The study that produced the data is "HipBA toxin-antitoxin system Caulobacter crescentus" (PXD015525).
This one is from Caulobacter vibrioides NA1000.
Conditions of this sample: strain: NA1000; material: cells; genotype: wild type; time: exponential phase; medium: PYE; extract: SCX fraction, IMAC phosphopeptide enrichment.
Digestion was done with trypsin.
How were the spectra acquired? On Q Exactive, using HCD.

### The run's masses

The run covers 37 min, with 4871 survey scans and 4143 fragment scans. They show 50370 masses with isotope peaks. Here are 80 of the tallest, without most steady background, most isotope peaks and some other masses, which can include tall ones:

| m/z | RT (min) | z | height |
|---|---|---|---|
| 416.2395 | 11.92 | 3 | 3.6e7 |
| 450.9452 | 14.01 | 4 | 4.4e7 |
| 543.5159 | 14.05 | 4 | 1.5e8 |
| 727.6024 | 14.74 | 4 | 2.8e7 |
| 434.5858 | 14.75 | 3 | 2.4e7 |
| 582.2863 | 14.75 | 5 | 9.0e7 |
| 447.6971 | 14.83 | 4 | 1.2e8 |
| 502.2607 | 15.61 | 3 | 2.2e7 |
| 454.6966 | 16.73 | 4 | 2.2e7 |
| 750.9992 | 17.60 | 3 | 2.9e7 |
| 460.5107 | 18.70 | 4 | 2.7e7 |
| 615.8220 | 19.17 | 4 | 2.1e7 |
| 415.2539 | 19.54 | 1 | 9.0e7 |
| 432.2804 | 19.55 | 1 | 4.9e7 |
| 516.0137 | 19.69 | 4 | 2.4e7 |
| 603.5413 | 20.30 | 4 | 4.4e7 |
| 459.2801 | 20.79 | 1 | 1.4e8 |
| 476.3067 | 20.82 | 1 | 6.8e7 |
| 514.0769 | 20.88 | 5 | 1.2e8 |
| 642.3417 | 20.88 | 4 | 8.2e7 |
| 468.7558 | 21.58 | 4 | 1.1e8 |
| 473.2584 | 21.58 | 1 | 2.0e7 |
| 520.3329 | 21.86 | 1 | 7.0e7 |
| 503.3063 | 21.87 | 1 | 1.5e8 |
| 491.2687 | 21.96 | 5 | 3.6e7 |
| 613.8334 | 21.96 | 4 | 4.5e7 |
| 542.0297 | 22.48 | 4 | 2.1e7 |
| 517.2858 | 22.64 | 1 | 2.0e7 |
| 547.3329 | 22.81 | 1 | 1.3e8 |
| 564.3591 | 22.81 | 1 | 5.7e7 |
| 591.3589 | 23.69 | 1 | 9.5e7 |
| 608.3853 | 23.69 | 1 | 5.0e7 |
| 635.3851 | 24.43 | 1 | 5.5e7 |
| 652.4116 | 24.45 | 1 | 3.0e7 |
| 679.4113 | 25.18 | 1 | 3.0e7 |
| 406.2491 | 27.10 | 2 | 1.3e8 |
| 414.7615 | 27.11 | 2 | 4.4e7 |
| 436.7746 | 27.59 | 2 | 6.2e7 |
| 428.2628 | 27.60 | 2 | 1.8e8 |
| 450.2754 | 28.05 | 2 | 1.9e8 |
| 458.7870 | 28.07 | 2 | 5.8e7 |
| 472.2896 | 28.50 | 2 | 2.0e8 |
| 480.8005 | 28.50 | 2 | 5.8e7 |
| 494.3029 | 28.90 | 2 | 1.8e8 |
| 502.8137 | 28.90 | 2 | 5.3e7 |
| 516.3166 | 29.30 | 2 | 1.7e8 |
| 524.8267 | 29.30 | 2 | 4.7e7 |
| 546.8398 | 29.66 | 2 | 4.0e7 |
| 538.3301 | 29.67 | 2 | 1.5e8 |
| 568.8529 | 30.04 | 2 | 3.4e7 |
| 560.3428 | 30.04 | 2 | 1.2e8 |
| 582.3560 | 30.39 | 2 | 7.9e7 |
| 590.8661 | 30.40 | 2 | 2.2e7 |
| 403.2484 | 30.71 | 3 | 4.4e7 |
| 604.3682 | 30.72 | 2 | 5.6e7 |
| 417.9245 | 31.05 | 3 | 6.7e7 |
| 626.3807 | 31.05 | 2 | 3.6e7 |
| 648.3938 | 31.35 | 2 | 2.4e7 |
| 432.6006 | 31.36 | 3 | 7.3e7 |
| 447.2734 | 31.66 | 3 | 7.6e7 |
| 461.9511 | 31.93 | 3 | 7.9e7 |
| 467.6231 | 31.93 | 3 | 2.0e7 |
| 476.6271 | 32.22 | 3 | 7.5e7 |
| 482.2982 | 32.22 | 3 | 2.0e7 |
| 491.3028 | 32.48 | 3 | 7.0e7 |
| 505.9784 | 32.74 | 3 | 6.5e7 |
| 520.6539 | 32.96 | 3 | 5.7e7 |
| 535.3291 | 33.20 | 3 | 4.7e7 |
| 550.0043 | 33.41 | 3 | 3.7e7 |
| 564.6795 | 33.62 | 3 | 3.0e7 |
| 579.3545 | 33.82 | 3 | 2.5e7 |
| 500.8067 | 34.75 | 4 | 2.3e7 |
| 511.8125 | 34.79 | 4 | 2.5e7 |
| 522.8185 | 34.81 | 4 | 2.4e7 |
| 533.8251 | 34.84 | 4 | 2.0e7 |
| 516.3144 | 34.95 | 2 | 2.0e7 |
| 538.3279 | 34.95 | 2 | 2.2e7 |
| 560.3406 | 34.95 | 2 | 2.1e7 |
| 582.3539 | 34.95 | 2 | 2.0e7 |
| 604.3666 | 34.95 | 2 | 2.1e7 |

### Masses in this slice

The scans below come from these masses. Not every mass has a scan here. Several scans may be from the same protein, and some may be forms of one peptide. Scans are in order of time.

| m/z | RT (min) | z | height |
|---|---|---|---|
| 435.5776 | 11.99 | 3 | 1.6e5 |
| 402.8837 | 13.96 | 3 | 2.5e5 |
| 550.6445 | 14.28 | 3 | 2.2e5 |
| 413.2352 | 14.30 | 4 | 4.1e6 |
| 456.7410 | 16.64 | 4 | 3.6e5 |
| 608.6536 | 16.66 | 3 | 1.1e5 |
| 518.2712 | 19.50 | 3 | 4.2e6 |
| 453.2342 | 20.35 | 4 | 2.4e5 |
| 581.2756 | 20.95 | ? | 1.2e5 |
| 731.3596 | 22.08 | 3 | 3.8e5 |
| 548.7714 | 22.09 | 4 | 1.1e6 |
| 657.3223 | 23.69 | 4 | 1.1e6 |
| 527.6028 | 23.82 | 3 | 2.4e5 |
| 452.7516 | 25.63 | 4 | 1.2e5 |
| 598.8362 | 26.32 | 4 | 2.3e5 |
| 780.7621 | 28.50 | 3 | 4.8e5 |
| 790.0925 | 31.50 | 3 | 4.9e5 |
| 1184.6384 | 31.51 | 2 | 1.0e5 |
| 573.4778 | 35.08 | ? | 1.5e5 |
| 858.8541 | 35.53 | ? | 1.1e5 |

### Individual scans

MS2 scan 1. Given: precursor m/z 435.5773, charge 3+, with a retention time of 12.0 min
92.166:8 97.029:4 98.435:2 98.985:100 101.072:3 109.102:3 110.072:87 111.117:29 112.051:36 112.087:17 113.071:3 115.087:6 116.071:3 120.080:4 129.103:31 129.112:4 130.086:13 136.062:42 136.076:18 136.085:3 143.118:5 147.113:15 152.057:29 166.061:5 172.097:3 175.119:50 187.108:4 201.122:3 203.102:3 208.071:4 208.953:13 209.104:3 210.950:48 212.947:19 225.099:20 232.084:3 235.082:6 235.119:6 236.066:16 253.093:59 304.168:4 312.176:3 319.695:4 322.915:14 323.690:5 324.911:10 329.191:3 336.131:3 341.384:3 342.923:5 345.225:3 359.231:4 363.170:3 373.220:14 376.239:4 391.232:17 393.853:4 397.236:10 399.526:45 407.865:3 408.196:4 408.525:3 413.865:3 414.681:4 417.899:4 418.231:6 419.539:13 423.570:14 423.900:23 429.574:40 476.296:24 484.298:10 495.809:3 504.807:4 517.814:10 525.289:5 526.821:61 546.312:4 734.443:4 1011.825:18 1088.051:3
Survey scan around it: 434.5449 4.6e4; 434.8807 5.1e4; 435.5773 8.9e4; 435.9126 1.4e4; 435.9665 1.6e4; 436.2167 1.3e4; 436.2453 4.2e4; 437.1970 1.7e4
Putative IDs: {"DHTTVLHAVRR": 0.98}
Protein: Chromosomal replication initiator protein DnaA (dnaA, B8GWW5)
Peak identities: 175.119 (y1 +R) | 319.695 (y5²⁺) | 376.239 (y6²⁺ +L) | 476.296 (y8²⁺ +TV) | 526.821 (y9²⁺ +T) | 397.236 (y10³⁺ +H) | 253.093 (b2 +DH) | 484.298 (y4-NH3) | 734.443 (y6-NH3) | 517.814 (y9-H2O²⁺) | 235.082 (b2-H2O) | 336.131 (b3-H2O) | 225.099 (a2) | 429.574 (precursor-H2O³⁺) | 110.072 (H immonium) | 112.087 (R-NH3 immonium)

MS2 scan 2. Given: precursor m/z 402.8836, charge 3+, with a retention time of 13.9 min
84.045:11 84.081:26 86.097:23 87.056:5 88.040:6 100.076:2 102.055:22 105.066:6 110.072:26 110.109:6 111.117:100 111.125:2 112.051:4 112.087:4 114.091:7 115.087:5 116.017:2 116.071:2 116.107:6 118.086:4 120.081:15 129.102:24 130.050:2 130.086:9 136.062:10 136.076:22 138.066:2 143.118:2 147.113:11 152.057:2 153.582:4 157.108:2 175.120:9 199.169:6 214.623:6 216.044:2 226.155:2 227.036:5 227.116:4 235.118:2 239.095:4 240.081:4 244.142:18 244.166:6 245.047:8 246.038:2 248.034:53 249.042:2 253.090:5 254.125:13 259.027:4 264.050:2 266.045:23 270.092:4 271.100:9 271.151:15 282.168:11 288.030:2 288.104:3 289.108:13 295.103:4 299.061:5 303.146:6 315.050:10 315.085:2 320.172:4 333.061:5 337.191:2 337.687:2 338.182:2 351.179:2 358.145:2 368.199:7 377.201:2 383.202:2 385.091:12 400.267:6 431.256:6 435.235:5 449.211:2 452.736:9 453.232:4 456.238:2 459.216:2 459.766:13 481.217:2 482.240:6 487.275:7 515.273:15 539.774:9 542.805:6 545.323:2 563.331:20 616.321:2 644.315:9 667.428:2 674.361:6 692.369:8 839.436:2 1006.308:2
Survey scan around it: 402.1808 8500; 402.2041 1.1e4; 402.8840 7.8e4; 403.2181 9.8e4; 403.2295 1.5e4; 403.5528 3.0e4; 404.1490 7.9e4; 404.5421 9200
Putative IDs: {"NRPFEYRPK": 0.99}
Protein: DnaJ domain protein (CCNA_03105, A0A0H3CDY5)
Peak identities: 147.113 (y1 +K) | 244.166 (y2 +P) | 400.267 (y3 +R) | 563.331 (y4 +Y) | 282.168 (y4²⁺) | 692.369 (y5 +E) | 839.436 (y6 +F) | 271.151 (b2 +NR) | 368.199 (b3 +P) | 515.273 (b4 +F) | 644.315 (b5 +E) | 482.240 (b7²⁺ +YR) | 129.102 (y1-H2O) | 130.086 (y1-NH3) | 226.155 (y2-H2O) | 674.361 (y5-H2O) | 337.687 (y5-H2O²⁺) | 338.182 (y5-NH3²⁺) | 254.125 (b2-NH3) | 351.179 (b3-NH3) | 87.056 (a1) | 487.275 (a4) | 616.321 (a5) | 449.211 (int(EYR)) | 84.045 (E-H2O immonium) | 84.081 (K-NH3 immonium) | 102.055 (E immonium) | 112.087 (R-NH3 immonium) | 120.081 (F immonium) | 136.076 (Y immonium)

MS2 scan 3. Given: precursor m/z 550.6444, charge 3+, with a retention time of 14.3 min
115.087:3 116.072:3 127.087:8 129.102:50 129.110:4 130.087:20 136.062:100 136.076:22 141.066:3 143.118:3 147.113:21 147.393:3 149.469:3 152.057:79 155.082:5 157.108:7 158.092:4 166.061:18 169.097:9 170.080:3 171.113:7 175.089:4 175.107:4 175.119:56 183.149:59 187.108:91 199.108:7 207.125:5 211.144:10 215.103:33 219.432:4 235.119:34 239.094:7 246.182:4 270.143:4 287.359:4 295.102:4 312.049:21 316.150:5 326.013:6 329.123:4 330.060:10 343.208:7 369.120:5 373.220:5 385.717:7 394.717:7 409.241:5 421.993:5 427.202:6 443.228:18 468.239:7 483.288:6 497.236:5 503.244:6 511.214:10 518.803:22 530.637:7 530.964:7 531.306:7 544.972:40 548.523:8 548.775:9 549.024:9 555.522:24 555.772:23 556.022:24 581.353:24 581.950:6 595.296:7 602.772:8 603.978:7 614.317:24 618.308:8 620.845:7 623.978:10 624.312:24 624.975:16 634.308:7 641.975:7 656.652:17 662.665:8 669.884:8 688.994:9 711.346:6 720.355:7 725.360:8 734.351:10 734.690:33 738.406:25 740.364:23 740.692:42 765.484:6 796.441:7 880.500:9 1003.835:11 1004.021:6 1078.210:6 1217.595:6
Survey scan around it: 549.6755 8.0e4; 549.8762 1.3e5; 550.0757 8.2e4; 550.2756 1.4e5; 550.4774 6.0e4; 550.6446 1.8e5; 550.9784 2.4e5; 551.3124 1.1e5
Putative IDs: {"RATVADRDAIVAVHR": 0.90}
Protein: RimI-like acetyltransferase (CCNA_01681, A0A0H3C8J2)
Peak identities: 175.119 (y1 +R) | 581.353 (y5) | 765.484 (y7 +AI) | 880.500 (y8 +D) | 518.803 (y9²⁺ +R) | 614.317 (b6) | 385.717 (b7²⁺ +R) | 443.228 (b8²⁺ +D) | 669.884 (b13²⁺) | 738.406 (b14²⁺ +H) | 157.108 (y1-H2O) | 158.092 (y1-NH3) | 544.972 (precursor-NH3³⁺)

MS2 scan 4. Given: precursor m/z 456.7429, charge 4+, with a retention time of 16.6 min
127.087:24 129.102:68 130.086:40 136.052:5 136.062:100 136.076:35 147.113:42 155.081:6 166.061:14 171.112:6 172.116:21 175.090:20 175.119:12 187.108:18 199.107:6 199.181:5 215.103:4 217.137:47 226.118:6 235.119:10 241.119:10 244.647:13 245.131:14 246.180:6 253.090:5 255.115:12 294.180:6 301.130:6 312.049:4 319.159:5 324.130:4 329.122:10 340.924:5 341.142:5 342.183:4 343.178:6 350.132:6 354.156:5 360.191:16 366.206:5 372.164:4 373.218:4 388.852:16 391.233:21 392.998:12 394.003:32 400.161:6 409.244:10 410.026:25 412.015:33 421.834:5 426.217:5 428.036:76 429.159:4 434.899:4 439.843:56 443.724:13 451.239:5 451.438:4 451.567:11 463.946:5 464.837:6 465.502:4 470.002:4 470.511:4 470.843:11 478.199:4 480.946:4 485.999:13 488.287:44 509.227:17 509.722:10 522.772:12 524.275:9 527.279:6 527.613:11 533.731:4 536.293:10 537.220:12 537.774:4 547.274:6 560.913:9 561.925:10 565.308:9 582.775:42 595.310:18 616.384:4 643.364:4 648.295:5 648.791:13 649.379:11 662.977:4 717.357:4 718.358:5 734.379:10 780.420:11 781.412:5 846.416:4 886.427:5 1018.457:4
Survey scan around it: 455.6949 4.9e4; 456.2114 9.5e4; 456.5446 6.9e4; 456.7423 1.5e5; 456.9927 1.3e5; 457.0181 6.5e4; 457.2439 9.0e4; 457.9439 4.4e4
Putative IDs: {"MLIERHPTDDKPPFK": 0.99}
Protein: Uncharacterized protein (CCNA_03789, A0A0H3CG11)
Peak identities: 147.113 (y1 +K) | 294.180 (y2 +F) | 391.233 (y3 +P) | 488.287 (y4 +P) | 244.647 (y4²⁺) | 616.384 (y5 +K) | 366.206 (y6²⁺ +D) | 522.772 (y9²⁺ +PTD) | 527.279 (y13³⁺) | 245.131 (b2 +ML) | 643.364 (b5 +IER) | 780.420 (b6 +H) | 547.274 (b9²⁺ +PTD) | 717.357 (b12²⁺ +DKP) | 129.102 (y1-H2O) | 130.086 (y1-NH3) | 781.412 (y13-H2O²⁺) | 217.137 (a2) | 342.183 (int(PPF)) | 429.159 (int(PTDD)) | 536.293 (int(IERH))

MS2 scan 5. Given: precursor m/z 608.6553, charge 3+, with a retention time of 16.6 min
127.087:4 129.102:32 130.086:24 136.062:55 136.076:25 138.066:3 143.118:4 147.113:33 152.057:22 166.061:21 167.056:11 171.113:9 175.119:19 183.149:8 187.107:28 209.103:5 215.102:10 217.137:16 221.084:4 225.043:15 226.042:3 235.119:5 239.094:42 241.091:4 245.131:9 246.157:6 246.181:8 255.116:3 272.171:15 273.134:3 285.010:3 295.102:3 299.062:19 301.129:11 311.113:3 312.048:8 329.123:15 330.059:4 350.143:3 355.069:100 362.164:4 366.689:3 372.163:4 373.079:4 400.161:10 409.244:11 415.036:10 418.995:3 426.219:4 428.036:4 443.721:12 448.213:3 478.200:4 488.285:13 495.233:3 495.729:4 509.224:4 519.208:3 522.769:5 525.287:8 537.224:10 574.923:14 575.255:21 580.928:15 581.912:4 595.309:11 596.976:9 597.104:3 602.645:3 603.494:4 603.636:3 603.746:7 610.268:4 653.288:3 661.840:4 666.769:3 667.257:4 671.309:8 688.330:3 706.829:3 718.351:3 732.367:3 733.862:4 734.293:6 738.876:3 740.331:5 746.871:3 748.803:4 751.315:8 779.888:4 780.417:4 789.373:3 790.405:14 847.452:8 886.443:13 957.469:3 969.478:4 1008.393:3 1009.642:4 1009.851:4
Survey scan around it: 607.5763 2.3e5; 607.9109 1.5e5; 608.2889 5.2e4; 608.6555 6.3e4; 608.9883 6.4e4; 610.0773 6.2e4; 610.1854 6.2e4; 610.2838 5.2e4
The same neutral mass as scan 4, at another charge and at about the same time. Shared peaks include that scan's b2, b6, y1, y4 and y9²⁺.
Putative IDs: {"MLIERHPTDDKPPFK": 0.90}
Protein: Uncharacterized protein (CCNA_03789, A0A0H3CG11)
Peak identities: 147.113 (y1 +K) | 488.285 (y4 +PPF) | 522.769 (y9²⁺) | 733.862 (y12²⁺ +ERH) | 790.405 (y13²⁺ +I) | 245.131 (b2 +ML) | 780.417 (b6) | 129.102 (y1-H2O) | 130.086 (y1-NH3) | 217.137 (a2) | 602.645 (precursor-H2O³⁺)

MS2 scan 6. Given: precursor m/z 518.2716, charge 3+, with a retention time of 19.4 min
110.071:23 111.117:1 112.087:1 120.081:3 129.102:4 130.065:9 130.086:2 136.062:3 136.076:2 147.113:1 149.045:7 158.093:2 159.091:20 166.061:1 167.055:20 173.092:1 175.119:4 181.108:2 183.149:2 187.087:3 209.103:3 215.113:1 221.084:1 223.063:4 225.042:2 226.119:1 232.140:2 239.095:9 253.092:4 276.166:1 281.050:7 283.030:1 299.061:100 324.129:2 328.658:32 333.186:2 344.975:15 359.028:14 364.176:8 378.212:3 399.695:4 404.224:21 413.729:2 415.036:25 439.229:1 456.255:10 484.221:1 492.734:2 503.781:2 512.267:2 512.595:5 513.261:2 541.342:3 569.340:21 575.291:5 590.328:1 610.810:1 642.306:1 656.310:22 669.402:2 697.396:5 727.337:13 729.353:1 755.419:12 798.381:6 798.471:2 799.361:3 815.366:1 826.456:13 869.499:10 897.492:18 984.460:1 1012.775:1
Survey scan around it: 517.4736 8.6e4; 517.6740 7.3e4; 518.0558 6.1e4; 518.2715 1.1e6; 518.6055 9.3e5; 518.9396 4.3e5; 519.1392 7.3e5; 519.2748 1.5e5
Putative IDs: {"RIGELWAAHDATGR": 0.99}
Protein: Chromosomal replication initiator protein DnaA (dnaA, B8GWW5)
Peak identities: 175.119 (y1 +R) | 232.140 (y2 +G) | 333.186 (y3 +T) | 404.224 (y4 +A) | 656.310 (y6 +HD) | 328.658 (y6²⁺) | 364.176 (y7²⁺ +A) | 798.381 (y8 +A) | 399.695 (y8²⁺) | 984.460 (y9 +W) | 492.734 (y9²⁺) | 642.306 (y12²⁺ +GEL) | 456.255 (b4) | 569.340 (b5 +L) | 755.419 (b6 +W) | 378.212 (b6²⁺) | 826.456 (b7 +A) | 413.729 (b7²⁺) | 897.492 (b8 +A) | 575.291 (b10²⁺ +HD) | 610.810 (b11²⁺ +A) | 158.093 (y1-NH3) | 215.113 (y2-NH3) | 484.221 (y9-NH3²⁺) | 439.229 (b4-NH3) | 276.166 (b5-H2O²⁺) | 541.342 (a5) | 869.499 (a8) | 512.267 (precursor-H2O³⁺) | 512.595 (precursor-NH3³⁺) | 173.092 (int(AT)) | 181.108 (int(AH-CO)) | 209.103 (int(AH)) | 253.092 (int(HD)) | 324.129 (int(AHD)) | 110.071 (H immonium) | 112.087 (R-NH3 immonium) | 159.091 (W immonium)

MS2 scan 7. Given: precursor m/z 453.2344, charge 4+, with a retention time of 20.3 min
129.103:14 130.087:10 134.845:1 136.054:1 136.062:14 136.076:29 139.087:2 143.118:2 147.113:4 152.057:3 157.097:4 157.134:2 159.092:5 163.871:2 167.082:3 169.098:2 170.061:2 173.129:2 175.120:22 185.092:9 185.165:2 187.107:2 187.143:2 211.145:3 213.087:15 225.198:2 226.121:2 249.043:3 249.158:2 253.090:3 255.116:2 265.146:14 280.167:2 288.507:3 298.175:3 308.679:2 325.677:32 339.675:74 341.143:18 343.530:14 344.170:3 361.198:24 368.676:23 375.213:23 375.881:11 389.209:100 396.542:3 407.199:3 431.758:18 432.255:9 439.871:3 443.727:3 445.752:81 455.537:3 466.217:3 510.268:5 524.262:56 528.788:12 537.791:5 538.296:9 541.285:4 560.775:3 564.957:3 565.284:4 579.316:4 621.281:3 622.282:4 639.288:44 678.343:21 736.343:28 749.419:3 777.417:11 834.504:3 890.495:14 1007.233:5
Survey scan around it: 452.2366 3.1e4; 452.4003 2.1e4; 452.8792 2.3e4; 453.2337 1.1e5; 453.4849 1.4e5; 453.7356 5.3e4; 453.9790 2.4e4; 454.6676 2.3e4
Putative IDs: {"GRQQAHVIPSPDYWR": 0.99}
Protein: Polysaccharide autokinase-related protein hfsB (hfsB, A0A0H3CAV0)
Peak identities: 175.120 (y1 +R) | 361.198 (y2 +W) | 524.262 (y3 +Y) | 639.288 (y4 +D) | 736.343 (y5 +P) | 368.676 (y5²⁺) | 541.285 (b5) | 678.343 (b6 +H) | 339.675 (b6²⁺) | 777.417 (b7 +V) | 389.209 (b7²⁺) | 890.495 (b8 +I) | 445.752 (b8²⁺) | 537.791 (b10²⁺ +PS) | 344.170 (y2-NH3) | 621.281 (y4-H2O) | 528.788 (b10-H2O²⁺) | 749.419 (a7) | 157.097 (int(PS-CO)) | 167.082 (int(PS-H2O)) | 185.092 (int(PS)) | 211.145 (int(IP)) | 213.087 (int(PD)) | 280.167 (int(IPS-H2O)) | 298.175 (int(IPS)) | 136.076 (Y immonium) | 159.092 (W immonium)

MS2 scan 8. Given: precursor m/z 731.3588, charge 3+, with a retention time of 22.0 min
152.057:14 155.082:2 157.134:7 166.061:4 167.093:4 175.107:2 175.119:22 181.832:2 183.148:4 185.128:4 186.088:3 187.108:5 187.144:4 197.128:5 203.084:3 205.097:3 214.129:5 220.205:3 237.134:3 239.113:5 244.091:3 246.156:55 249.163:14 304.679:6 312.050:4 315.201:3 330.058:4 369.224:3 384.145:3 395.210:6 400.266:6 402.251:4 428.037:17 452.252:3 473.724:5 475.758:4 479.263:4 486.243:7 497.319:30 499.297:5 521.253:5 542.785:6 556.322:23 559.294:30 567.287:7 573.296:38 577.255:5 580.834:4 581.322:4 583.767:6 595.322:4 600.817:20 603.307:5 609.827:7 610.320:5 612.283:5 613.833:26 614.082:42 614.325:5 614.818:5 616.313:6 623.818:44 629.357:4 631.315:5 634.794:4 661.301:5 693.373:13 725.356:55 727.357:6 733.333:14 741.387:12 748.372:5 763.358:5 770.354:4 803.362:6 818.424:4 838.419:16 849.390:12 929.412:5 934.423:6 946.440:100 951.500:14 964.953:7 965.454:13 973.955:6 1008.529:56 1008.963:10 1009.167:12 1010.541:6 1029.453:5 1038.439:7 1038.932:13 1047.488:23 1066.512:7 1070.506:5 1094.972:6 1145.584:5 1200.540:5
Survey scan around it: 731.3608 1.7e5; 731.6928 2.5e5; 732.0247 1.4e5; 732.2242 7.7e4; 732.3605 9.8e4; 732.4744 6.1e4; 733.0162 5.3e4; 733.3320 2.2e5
Putative IDs: {"GRLFYSNLGHTPSTWNDAR": 0.99}
Protein: Glycosyl hydrolase (CCNA_02102, A0A0H3C8Z0)
Peak identities: 175.119 (y1 +R) | 246.156 (y2 +A) | 661.301 (y5 +WND) | 849.390 (y7 +ST) | 946.440 (y8 +P) | 473.724 (y8²⁺) | 1047.488 (y9 +T) | 214.129 (b2 +GR) | 838.419 (b7) | 951.500 (b8 +L) | 1008.529 (b9 +G) | 1145.584 (b10 +H) | 573.296 (b10²⁺) | 623.818 (b11²⁺ +T) | 973.955 (b17²⁺) | 929.412 (y8-NH3) | 583.767 (y10-H2O²⁺) | 612.283 (y11-H2O²⁺) | 614.818 (b11-H2O²⁺) | 964.953 (b17-H2O²⁺) | 965.454 (b17-NH3²⁺) | 725.356 (precursor-H2O³⁺) | 239.113 (int(HT))

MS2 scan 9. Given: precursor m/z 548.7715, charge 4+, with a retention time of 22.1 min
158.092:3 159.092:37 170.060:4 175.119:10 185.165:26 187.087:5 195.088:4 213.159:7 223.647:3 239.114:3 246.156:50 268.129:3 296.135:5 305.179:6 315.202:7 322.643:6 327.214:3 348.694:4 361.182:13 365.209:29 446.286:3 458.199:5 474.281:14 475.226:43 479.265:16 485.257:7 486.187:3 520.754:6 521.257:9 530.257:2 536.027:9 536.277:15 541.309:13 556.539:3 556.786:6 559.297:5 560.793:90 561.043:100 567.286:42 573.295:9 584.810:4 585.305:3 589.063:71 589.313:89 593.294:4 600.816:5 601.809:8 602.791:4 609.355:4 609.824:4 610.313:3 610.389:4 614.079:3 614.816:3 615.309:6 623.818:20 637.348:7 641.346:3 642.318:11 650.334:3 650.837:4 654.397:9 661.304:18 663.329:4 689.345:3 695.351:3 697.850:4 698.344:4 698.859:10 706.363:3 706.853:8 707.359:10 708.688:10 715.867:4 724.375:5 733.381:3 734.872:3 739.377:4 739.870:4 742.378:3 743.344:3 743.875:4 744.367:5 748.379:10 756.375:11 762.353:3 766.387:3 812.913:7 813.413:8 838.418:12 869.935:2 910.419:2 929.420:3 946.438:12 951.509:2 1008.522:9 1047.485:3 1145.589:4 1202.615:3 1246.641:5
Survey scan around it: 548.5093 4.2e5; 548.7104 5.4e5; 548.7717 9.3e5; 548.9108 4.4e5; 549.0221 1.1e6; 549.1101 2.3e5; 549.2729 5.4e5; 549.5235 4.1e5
The same neutral mass as scan 8, in a different charge state and at about the same time. Recurring here: scan 8's b10, b10²⁺, b11²⁺, y1, y2, y5, y8 and y9.
Putative IDs: {"GRLFYSNLGHTPSTWNDAR": 0.99}
Protein: Glycosyl hydrolase (CCNA_02102, A0A0H3C8Z0)
Peak identities: 175.119 (y1 +R) | 246.156 (y2 +A) | 361.182 (y3 +D) | 475.226 (y4 +N) | 661.304 (y5 +W) | 762.353 (y6 +T) | 946.438 (y8 +PS) | 1047.485 (y9 +T) | 327.214 (b3 +GRL) | 474.281 (b4 +F) | 637.348 (b5 +Y) | 724.375 (b6 +S) | 838.418 (b7 +N) | 951.509 (b8 +L) | 1008.522 (b9 +G) | 1145.589 (b10 +H) | 573.295 (b10²⁺) | 1246.641 (b11 +T) | 623.818 (b11²⁺) | 715.867 (b13²⁺ +PS) | 766.387 (b14²⁺ +T) | 158.092 (y1-NH3) | 458.199 (y4-NH3) | 322.643 (y5-NH3²⁺) | 929.420 (y8-NH3) | 706.363 (b6-H2O) | 614.816 (b11-H2O²⁺) | 615.309 (b11-NH3²⁺) | 706.853 (b13-H2O²⁺) | 446.286 (a4) | 609.355 (a5) | 296.135 (int(GHT)) | 159.092 (W immonium) | 707.359 (b13-H2O²⁺ isotope)

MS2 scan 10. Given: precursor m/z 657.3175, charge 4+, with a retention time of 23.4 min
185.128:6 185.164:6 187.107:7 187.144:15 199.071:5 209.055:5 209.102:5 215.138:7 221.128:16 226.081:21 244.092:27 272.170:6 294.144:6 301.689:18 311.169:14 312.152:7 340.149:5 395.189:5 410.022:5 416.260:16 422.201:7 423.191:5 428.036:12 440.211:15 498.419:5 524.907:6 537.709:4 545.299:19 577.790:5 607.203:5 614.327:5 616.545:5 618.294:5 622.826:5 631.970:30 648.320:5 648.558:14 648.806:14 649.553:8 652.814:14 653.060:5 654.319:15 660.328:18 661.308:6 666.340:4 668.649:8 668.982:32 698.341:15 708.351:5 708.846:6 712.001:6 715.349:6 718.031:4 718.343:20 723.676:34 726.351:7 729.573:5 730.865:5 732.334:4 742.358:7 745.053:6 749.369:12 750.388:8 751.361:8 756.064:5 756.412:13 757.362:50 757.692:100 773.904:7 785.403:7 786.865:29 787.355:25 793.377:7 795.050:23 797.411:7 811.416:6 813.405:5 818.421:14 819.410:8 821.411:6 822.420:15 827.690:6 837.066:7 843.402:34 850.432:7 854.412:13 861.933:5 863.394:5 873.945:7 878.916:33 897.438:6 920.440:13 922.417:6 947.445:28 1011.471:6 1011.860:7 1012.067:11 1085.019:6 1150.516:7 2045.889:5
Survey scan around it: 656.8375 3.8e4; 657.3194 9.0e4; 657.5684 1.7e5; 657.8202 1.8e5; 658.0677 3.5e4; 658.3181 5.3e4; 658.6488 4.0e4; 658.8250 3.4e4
Putative IDs: {"ENLTFQHALHERPMFDDEGLAR": 0.99}
Protein: JmjC domain-containing protein (CCNA_02359, A0A0H3CBW1)
Peak identities: 416.260 (y4) | 545.299 (y5 +E) | 660.328 (y6 +D) | 922.417 (y8 +FD) | 1150.516 (y10 +PM) | 718.343 (y12²⁺ +ER) | 786.865 (y13²⁺ +H) | 524.907 (y13³⁺) | 843.402 (y14²⁺ +L) | 878.916 (y15²⁺ +A) | 947.445 (y16²⁺ +H) | 631.970 (y16³⁺) | 1011.471 (y17²⁺ +Q) | 1085.019 (y18²⁺ +F) | 723.676 (y18³⁺) | 757.362 (y19³⁺ +T) | 795.050 (y20³⁺ +L) | 244.092 (b2 +EN) | 226.081 (b2-H2O) | 340.149 (b3-NH3) | 440.211 (b4-H2O) | 715.349 (b6-H2O) | 652.814 (precursor-H2O⁴⁺) | 653.060 (precursor-NH3⁴⁺) | 757.692 (y19³⁺ isotope)

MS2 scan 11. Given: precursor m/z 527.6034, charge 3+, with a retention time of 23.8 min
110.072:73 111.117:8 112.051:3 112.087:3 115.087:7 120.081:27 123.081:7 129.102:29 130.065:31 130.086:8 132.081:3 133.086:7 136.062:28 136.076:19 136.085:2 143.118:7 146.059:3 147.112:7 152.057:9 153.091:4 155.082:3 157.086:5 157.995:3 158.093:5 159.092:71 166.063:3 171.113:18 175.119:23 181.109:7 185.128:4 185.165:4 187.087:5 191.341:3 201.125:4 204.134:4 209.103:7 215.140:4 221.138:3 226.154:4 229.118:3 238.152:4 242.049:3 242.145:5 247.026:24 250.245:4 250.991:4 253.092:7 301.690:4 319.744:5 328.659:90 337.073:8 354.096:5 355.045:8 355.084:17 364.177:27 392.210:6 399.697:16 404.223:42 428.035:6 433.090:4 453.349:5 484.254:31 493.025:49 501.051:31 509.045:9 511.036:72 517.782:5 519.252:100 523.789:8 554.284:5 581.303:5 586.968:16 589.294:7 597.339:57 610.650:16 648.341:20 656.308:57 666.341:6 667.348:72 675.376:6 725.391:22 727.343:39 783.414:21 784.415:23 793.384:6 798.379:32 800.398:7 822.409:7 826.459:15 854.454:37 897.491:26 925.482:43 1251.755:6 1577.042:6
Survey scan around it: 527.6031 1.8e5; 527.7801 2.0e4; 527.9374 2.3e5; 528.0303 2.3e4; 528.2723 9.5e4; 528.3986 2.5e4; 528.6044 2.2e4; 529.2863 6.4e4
Putative IDs: {"(+27.99)-RIGELWAAHDATGR": 0.35}
Protein: Chromosomal replication initiator protein DnaA (dnaA, B8GWW5), if the peptide is right
Peak identities: 175.119 (y1 +R) | 404.223 (y4 +ATG) | 519.252 (y5 +D) | 656.308 (y6 +H) | 328.659 (y6²⁺) | 727.343 (y7 +A) | 364.177 (y7²⁺) | 798.379 (y8 +A) | 399.697 (y8²⁺) | 484.254 (b4) | 597.339 (b5 +L) | 783.414 (b6 +W) | 392.210 (b6²⁺) | 854.454 (b7 +A) | 925.482 (b8 +A) | 589.294 (b10²⁺ +HD) | 158.093 (y1-NH3) | 666.341 (b12-H2O²⁺) | 826.459 (a7) | 897.491 (a8) | 143.118 (int(IG-CO)) | 171.113 (int(IG)) | 181.109 (int(AH-CO)) | 209.103 (int(AH)) | 253.092 (int(HD)) | 110.072 (H immonium) | 112.087 (R-NH3 immonium) | 159.092 (W immonium)

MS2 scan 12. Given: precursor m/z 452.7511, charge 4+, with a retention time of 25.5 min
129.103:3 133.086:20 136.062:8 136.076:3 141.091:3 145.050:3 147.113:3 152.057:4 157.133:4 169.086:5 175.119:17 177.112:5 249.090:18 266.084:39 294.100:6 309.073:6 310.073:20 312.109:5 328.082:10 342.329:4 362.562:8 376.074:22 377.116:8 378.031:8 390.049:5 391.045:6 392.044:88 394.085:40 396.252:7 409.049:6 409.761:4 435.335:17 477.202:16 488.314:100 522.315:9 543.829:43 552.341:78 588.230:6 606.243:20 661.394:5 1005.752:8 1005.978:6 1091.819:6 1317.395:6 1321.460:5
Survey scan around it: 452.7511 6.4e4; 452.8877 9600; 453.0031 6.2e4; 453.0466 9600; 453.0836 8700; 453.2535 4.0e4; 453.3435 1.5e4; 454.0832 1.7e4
Putative IDs: {"M(+15.99)TLDEVQAILRPHLR": 0.99}
Protein: Chromosomal replication initiator protein DnaA (dnaA, B8GWW5)
Peak identities: 175.119 (y1 +R) | 522.315 (y4 +PHL) | 396.252 (y6²⁺ +LR) | 488.314 (y8²⁺ +AI) | 552.341 (y9²⁺ +Q) | 249.090 (b2 +M(+15.99)T) | 477.202 (b4 +LD) | 606.243 (b5 +E) | 661.394 (y5-NH3) | 543.829 (y9-NH3²⁺) | 588.230 (b5-H2O)

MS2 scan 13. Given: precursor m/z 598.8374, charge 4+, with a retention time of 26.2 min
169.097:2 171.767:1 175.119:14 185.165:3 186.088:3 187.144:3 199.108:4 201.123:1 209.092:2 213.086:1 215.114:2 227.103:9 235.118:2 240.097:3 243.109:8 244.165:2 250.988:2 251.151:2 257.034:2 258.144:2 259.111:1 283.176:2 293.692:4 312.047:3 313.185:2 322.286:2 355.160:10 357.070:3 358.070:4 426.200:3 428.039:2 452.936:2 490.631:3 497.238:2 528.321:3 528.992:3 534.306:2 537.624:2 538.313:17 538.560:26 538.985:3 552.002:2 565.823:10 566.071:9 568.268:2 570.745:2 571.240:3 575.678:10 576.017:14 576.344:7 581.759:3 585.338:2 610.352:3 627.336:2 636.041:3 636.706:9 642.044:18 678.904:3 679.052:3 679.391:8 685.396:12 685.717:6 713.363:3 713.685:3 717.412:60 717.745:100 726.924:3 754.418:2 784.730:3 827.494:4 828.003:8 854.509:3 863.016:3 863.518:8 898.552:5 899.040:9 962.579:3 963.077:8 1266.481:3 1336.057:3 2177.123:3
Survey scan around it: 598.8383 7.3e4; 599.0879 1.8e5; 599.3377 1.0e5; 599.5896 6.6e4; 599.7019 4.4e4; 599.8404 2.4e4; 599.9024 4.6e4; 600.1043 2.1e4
Putative IDs: {"GGQPEQAAAILGRPFAIEGVVRR": 0.80}
Protein: Riboflavin biosynthesis protein (CCNA_00740, A0A0H3C659), if the peptide is right
Peak identities: 175.119 (y1 +R) | 293.692 (y5²⁺) | 678.904 (y12²⁺) | 452.936 (y12³⁺) | 490.631 (y13³⁺ +L) | 528.321 (y14³⁺ +I) | 827.494 (y15²⁺ +A) | 552.002 (y15³⁺) | 863.016 (y16²⁺ +A) | 575.678 (y16³⁺) | 898.552 (y17²⁺ +A) | 962.579 (y18²⁺ +Q) | 642.044 (y18³⁺) | 717.412 (y20³⁺ +PE) | 538.313 (y20⁴⁺) | 243.109 (b3 +GGQ) | 726.924 (y13-NH3²⁺) | 854.509 (y16-NH3²⁺) | 215.114 (a3) | 355.160 (int(QPE)) | 426.200 (int(PEQA)) | 497.238 (int(PEQAA)) | 568.268 (int(PEQAAA)) | 538.560 (y20⁴⁺ isotope) | 576.017 (y16³⁺ isotope) | 717.745 (y20³⁺ isotope) | 828.003 (y15²⁺ isotope)

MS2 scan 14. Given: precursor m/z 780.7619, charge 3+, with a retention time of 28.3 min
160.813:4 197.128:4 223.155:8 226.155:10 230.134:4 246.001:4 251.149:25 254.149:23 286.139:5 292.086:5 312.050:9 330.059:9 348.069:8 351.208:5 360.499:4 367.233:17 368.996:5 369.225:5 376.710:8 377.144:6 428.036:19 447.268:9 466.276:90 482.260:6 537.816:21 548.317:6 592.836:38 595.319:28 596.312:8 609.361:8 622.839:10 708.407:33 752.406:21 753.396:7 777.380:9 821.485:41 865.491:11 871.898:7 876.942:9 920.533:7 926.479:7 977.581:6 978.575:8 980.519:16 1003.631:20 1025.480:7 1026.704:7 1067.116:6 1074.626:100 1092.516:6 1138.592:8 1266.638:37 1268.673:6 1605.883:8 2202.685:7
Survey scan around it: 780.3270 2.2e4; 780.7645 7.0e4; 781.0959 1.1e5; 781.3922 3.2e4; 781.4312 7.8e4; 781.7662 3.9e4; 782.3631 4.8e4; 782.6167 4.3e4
Putative IDs: {"HLPVTFGLDASQPGVLIEPPRP": 0.99}
Protein: JmjC domain-containing protein (CCNA_02359, A0A0H3CBW1)
Peak identities: 369.225 (y3 +PRP) | 466.276 (y4 +P) | 595.319 (y5 +E) | 708.407 (y6 +I) | 821.485 (y7 +L) | 977.581 (y9 +GV) | 1074.626 (y10 +P) | 537.816 (y10²⁺) | 251.149 (b2 +HL) | 447.268 (b4 +PV) | 548.317 (b5 +T) | 752.406 (b7 +FG) | 376.710 (b7²⁺) | 865.491 (b8 +L) | 980.519 (b9 +D) | 1138.592 (b11 +AS) | 1266.638 (b12 +Q) | 592.836 (y11-H2O²⁺) | 223.155 (a2) | 197.128 (int(PV)) | 254.149 (int(PGV)) | 286.139 (int(GLD)) | 367.233 (int(PGVL)) | 609.361 (int(PGVLIE))

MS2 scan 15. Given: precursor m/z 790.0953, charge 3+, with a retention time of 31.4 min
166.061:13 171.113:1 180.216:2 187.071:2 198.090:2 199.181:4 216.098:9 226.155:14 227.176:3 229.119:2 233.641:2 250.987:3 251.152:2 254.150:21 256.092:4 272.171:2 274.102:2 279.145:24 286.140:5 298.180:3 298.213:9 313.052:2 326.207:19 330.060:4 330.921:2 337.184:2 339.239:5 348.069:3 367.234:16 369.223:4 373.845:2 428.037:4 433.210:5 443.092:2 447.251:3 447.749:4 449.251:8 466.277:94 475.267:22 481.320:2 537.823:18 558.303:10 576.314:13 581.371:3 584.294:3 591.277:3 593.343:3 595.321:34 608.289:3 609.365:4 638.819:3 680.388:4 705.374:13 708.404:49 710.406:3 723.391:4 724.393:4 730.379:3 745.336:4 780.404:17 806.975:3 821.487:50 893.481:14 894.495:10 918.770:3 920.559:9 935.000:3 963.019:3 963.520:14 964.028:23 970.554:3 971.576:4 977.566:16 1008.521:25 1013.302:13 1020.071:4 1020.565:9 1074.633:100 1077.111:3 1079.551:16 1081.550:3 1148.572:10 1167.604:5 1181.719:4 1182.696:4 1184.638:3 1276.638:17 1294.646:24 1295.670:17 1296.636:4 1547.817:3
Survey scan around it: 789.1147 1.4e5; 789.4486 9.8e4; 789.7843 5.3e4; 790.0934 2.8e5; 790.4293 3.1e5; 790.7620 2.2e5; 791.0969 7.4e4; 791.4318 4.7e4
Against scan 14, this peptide measures about 28.00 Da heavier. Shared peaks include that scan's y3, y4, y5, y6, y7, y9, y10 and y10²⁺. Shifted by that mass: that scan's b2 to 279.145, b4 to 475.267, b5 to 576.314, b7 to 780.404, b8 to 893.481.
Putative IDs: {"(+27.99)-HLPVTFGLDASQPGVLIEPPRP": 0.85}
Protein: JmjC domain-containing protein (CCNA_02359, A0A0H3CBW1)
Peak identities: 272.171 (y2 +RP) | 369.223 (y3 +P) | 466.277 (y4 +P) | 233.641 (y4²⁺) | 595.321 (y5 +E) | 708.404 (y6 +I) | 821.487 (y7 +L) | 920.559 (y8 +V) | 977.566 (y9 +G) | 1074.633 (y10 +P) | 537.823 (y10²⁺) | 166.061 (b1 +(+27.99)-H) | 279.145 (b2 +L) | 475.267 (b4 +PV) | 576.314 (b5 +T) | 723.391 (b6 +F) | 780.404 (b7 +G) | 893.481 (b8 +L) | 447.251 (b8²⁺) | 1008.521 (b9 +D) | 1079.551 (b10 +A) | 1294.646 (b12 +SQ) | 449.251 (y4-NH3) | 593.343 (y11-NH3²⁺) | 558.303 (b5-H2O) | 705.374 (b6-H2O) | 1148.572 (b11-H2O) | 1276.638 (b12-H2O) | 638.819 (b12-H2O²⁺) | 251.152 (a2) | 1184.638 (precursor²⁺) | 171.113 (int(GL)) | 187.071 (int(DA)) | 199.181 (int(LI-CO)) | 216.098 (int(SQ)) | 227.176 (int(LI)) | 229.119 (int(LD)) | 254.150 (int(PGV)) | 256.092 (int(DAS-H2O)) | 274.102 (int(DAS)) | 286.140 (int(GLD)) | 367.234 (int(PGVL)) | 433.210 (int(FGLD)) | 609.365 (int(PGVLIE))

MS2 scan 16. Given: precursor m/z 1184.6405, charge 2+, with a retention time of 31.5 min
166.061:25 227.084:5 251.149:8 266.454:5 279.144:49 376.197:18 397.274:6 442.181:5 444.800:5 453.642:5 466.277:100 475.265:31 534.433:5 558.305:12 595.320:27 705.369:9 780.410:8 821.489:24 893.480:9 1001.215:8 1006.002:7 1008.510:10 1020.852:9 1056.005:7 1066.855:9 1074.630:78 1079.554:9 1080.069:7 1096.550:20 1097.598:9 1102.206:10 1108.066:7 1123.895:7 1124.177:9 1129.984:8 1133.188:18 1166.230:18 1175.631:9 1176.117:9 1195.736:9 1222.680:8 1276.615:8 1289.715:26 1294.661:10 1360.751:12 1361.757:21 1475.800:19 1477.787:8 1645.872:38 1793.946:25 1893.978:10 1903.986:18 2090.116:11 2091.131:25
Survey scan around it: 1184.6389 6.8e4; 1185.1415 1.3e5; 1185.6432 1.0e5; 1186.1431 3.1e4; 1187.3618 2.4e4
Same neutral mass as scan 15, in a different charge state and at about the same time. Shared peaks include that scan's b8, b9, b10, b12, y4, y5, y7 and y10.
Putative IDs: {"(+27.99)-HLPVTFGLDASQPGVLIEPPRP": 0.85}
Protein: JmjC domain-containing protein (CCNA_02359, A0A0H3CBW1)
Peak identities: 466.277 (y4) | 595.320 (y5 +E) | 821.489 (y7 +LI) | 1074.630 (y10 +PGV) | 1289.715 (y12 +SQ) | 1360.751 (y13 +A) | 1475.800 (y14 +D) | 1645.872 (y16 +GL) | 1893.978 (y18 +TF) | 2090.116 (y20 +PV) | 166.061 (b1 +(+27.99)-H) | 279.144 (b2 +L) | 376.197 (b3 +P) | 475.265 (b4 +V) | 780.410 (b7 +TFG) | 893.480 (b8 +L) | 1008.510 (b9 +D) | 1079.554 (b10 +A) | 1294.661 (b12 +SQ) | 558.305 (b5-H2O) | 705.369 (b6-H2O) | 1276.615 (b12-H2O) | 251.149 (a2) | 1175.631 (precursor-H2O²⁺) | 1176.117 (precursor-NH3²⁺) | 2091.131 (y20 isotope)

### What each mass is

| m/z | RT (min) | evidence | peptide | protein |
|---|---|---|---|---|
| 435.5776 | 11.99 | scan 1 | DHTTVLHAVRR | dnaA |
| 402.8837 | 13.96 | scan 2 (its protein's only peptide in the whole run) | NRPFEYRPK | DnaJ domain protein (A0A0H3CDY5) (rests on one peptide) |
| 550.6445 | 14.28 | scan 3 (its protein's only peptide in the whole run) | RATVADRDAIVAVHR | RimI-like acetyltransferase (A0A0H3C8J2) (rests on one peptide) |
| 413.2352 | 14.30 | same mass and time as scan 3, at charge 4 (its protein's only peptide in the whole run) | RATVADRDAIVAVHR | RimI-like acetyltransferase (A0A0H3C8J2) (rests on one peptide) |
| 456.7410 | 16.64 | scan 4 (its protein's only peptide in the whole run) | MLIERHPTDDKPPFK | Uncharacterized protein (A0A0H3CG11) (rests on one peptide) |
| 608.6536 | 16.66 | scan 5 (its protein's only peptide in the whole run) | MLIERHPTDDKPPFK | Uncharacterized protein (A0A0H3CG11) (rests on one peptide) |
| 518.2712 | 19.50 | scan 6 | RIGELWAAHDATGR | dnaA |
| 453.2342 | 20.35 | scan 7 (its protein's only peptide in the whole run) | GRQQAHVIPSPDYWR | hfsB (rests on one peptide) |
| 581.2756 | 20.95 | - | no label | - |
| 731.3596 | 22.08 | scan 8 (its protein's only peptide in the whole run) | GRLFYSNLGHTPSTWNDAR | Glycosyl hydrolase (A0A0H3C8Z0) (rests on one peptide) |
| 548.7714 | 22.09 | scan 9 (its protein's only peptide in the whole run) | GRLFYSNLGHTPSTWNDAR | Glycosyl hydrolase (A0A0H3C8Z0) (rests on one peptide) |
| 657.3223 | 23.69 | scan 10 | ENLTFQHALHERPMFDDEGLAR | JmjC domain-containing protein (A0A0H3CBW1) |
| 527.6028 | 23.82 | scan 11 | (+27.99)-RIGELWAAHDATGR (only a guess) | dnaA, if the peptide is right |
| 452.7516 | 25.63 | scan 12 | M(+15.99)TLDEVQAILRPHLR | dnaA |
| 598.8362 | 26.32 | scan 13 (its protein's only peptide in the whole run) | GGQPEQAAAILGRPFAIEGVVRR (uncertain) | Riboflavin biosynthesis protein (A0A0H3C659), if the peptide is right (rests on one peptide) |
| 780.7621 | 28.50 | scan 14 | HLPVTFGLDASQPGVLIEPPRP | JmjC domain-containing protein (A0A0H3CBW1) |
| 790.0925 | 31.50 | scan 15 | (+27.99)-HLPVTFGLDASQPGVLIEPPRP | JmjC domain-containing protein (A0A0H3CBW1) |
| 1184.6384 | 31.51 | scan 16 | (+27.99)-HLPVTFGLDASQPGVLIEPPRP | JmjC domain-containing protein (A0A0H3CBW1) |
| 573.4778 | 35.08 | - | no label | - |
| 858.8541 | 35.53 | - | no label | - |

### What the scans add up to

- Scans 1, 6 and 12: 3 peptides of Chromosomal replication initiator protein DnaA (dnaA, B8GWW5). These scans cover residues 80-93, 377-391 and 456-466 of its 490 residues. Scan 11 may belong here too.
- Scans 10, 14, 15 and 16: 2 peptides of JmjC domain-containing protein (CCNA_02359, A0A0H3CBW1). These scans cover residues 55-76 and 323-344 of its 344 residues.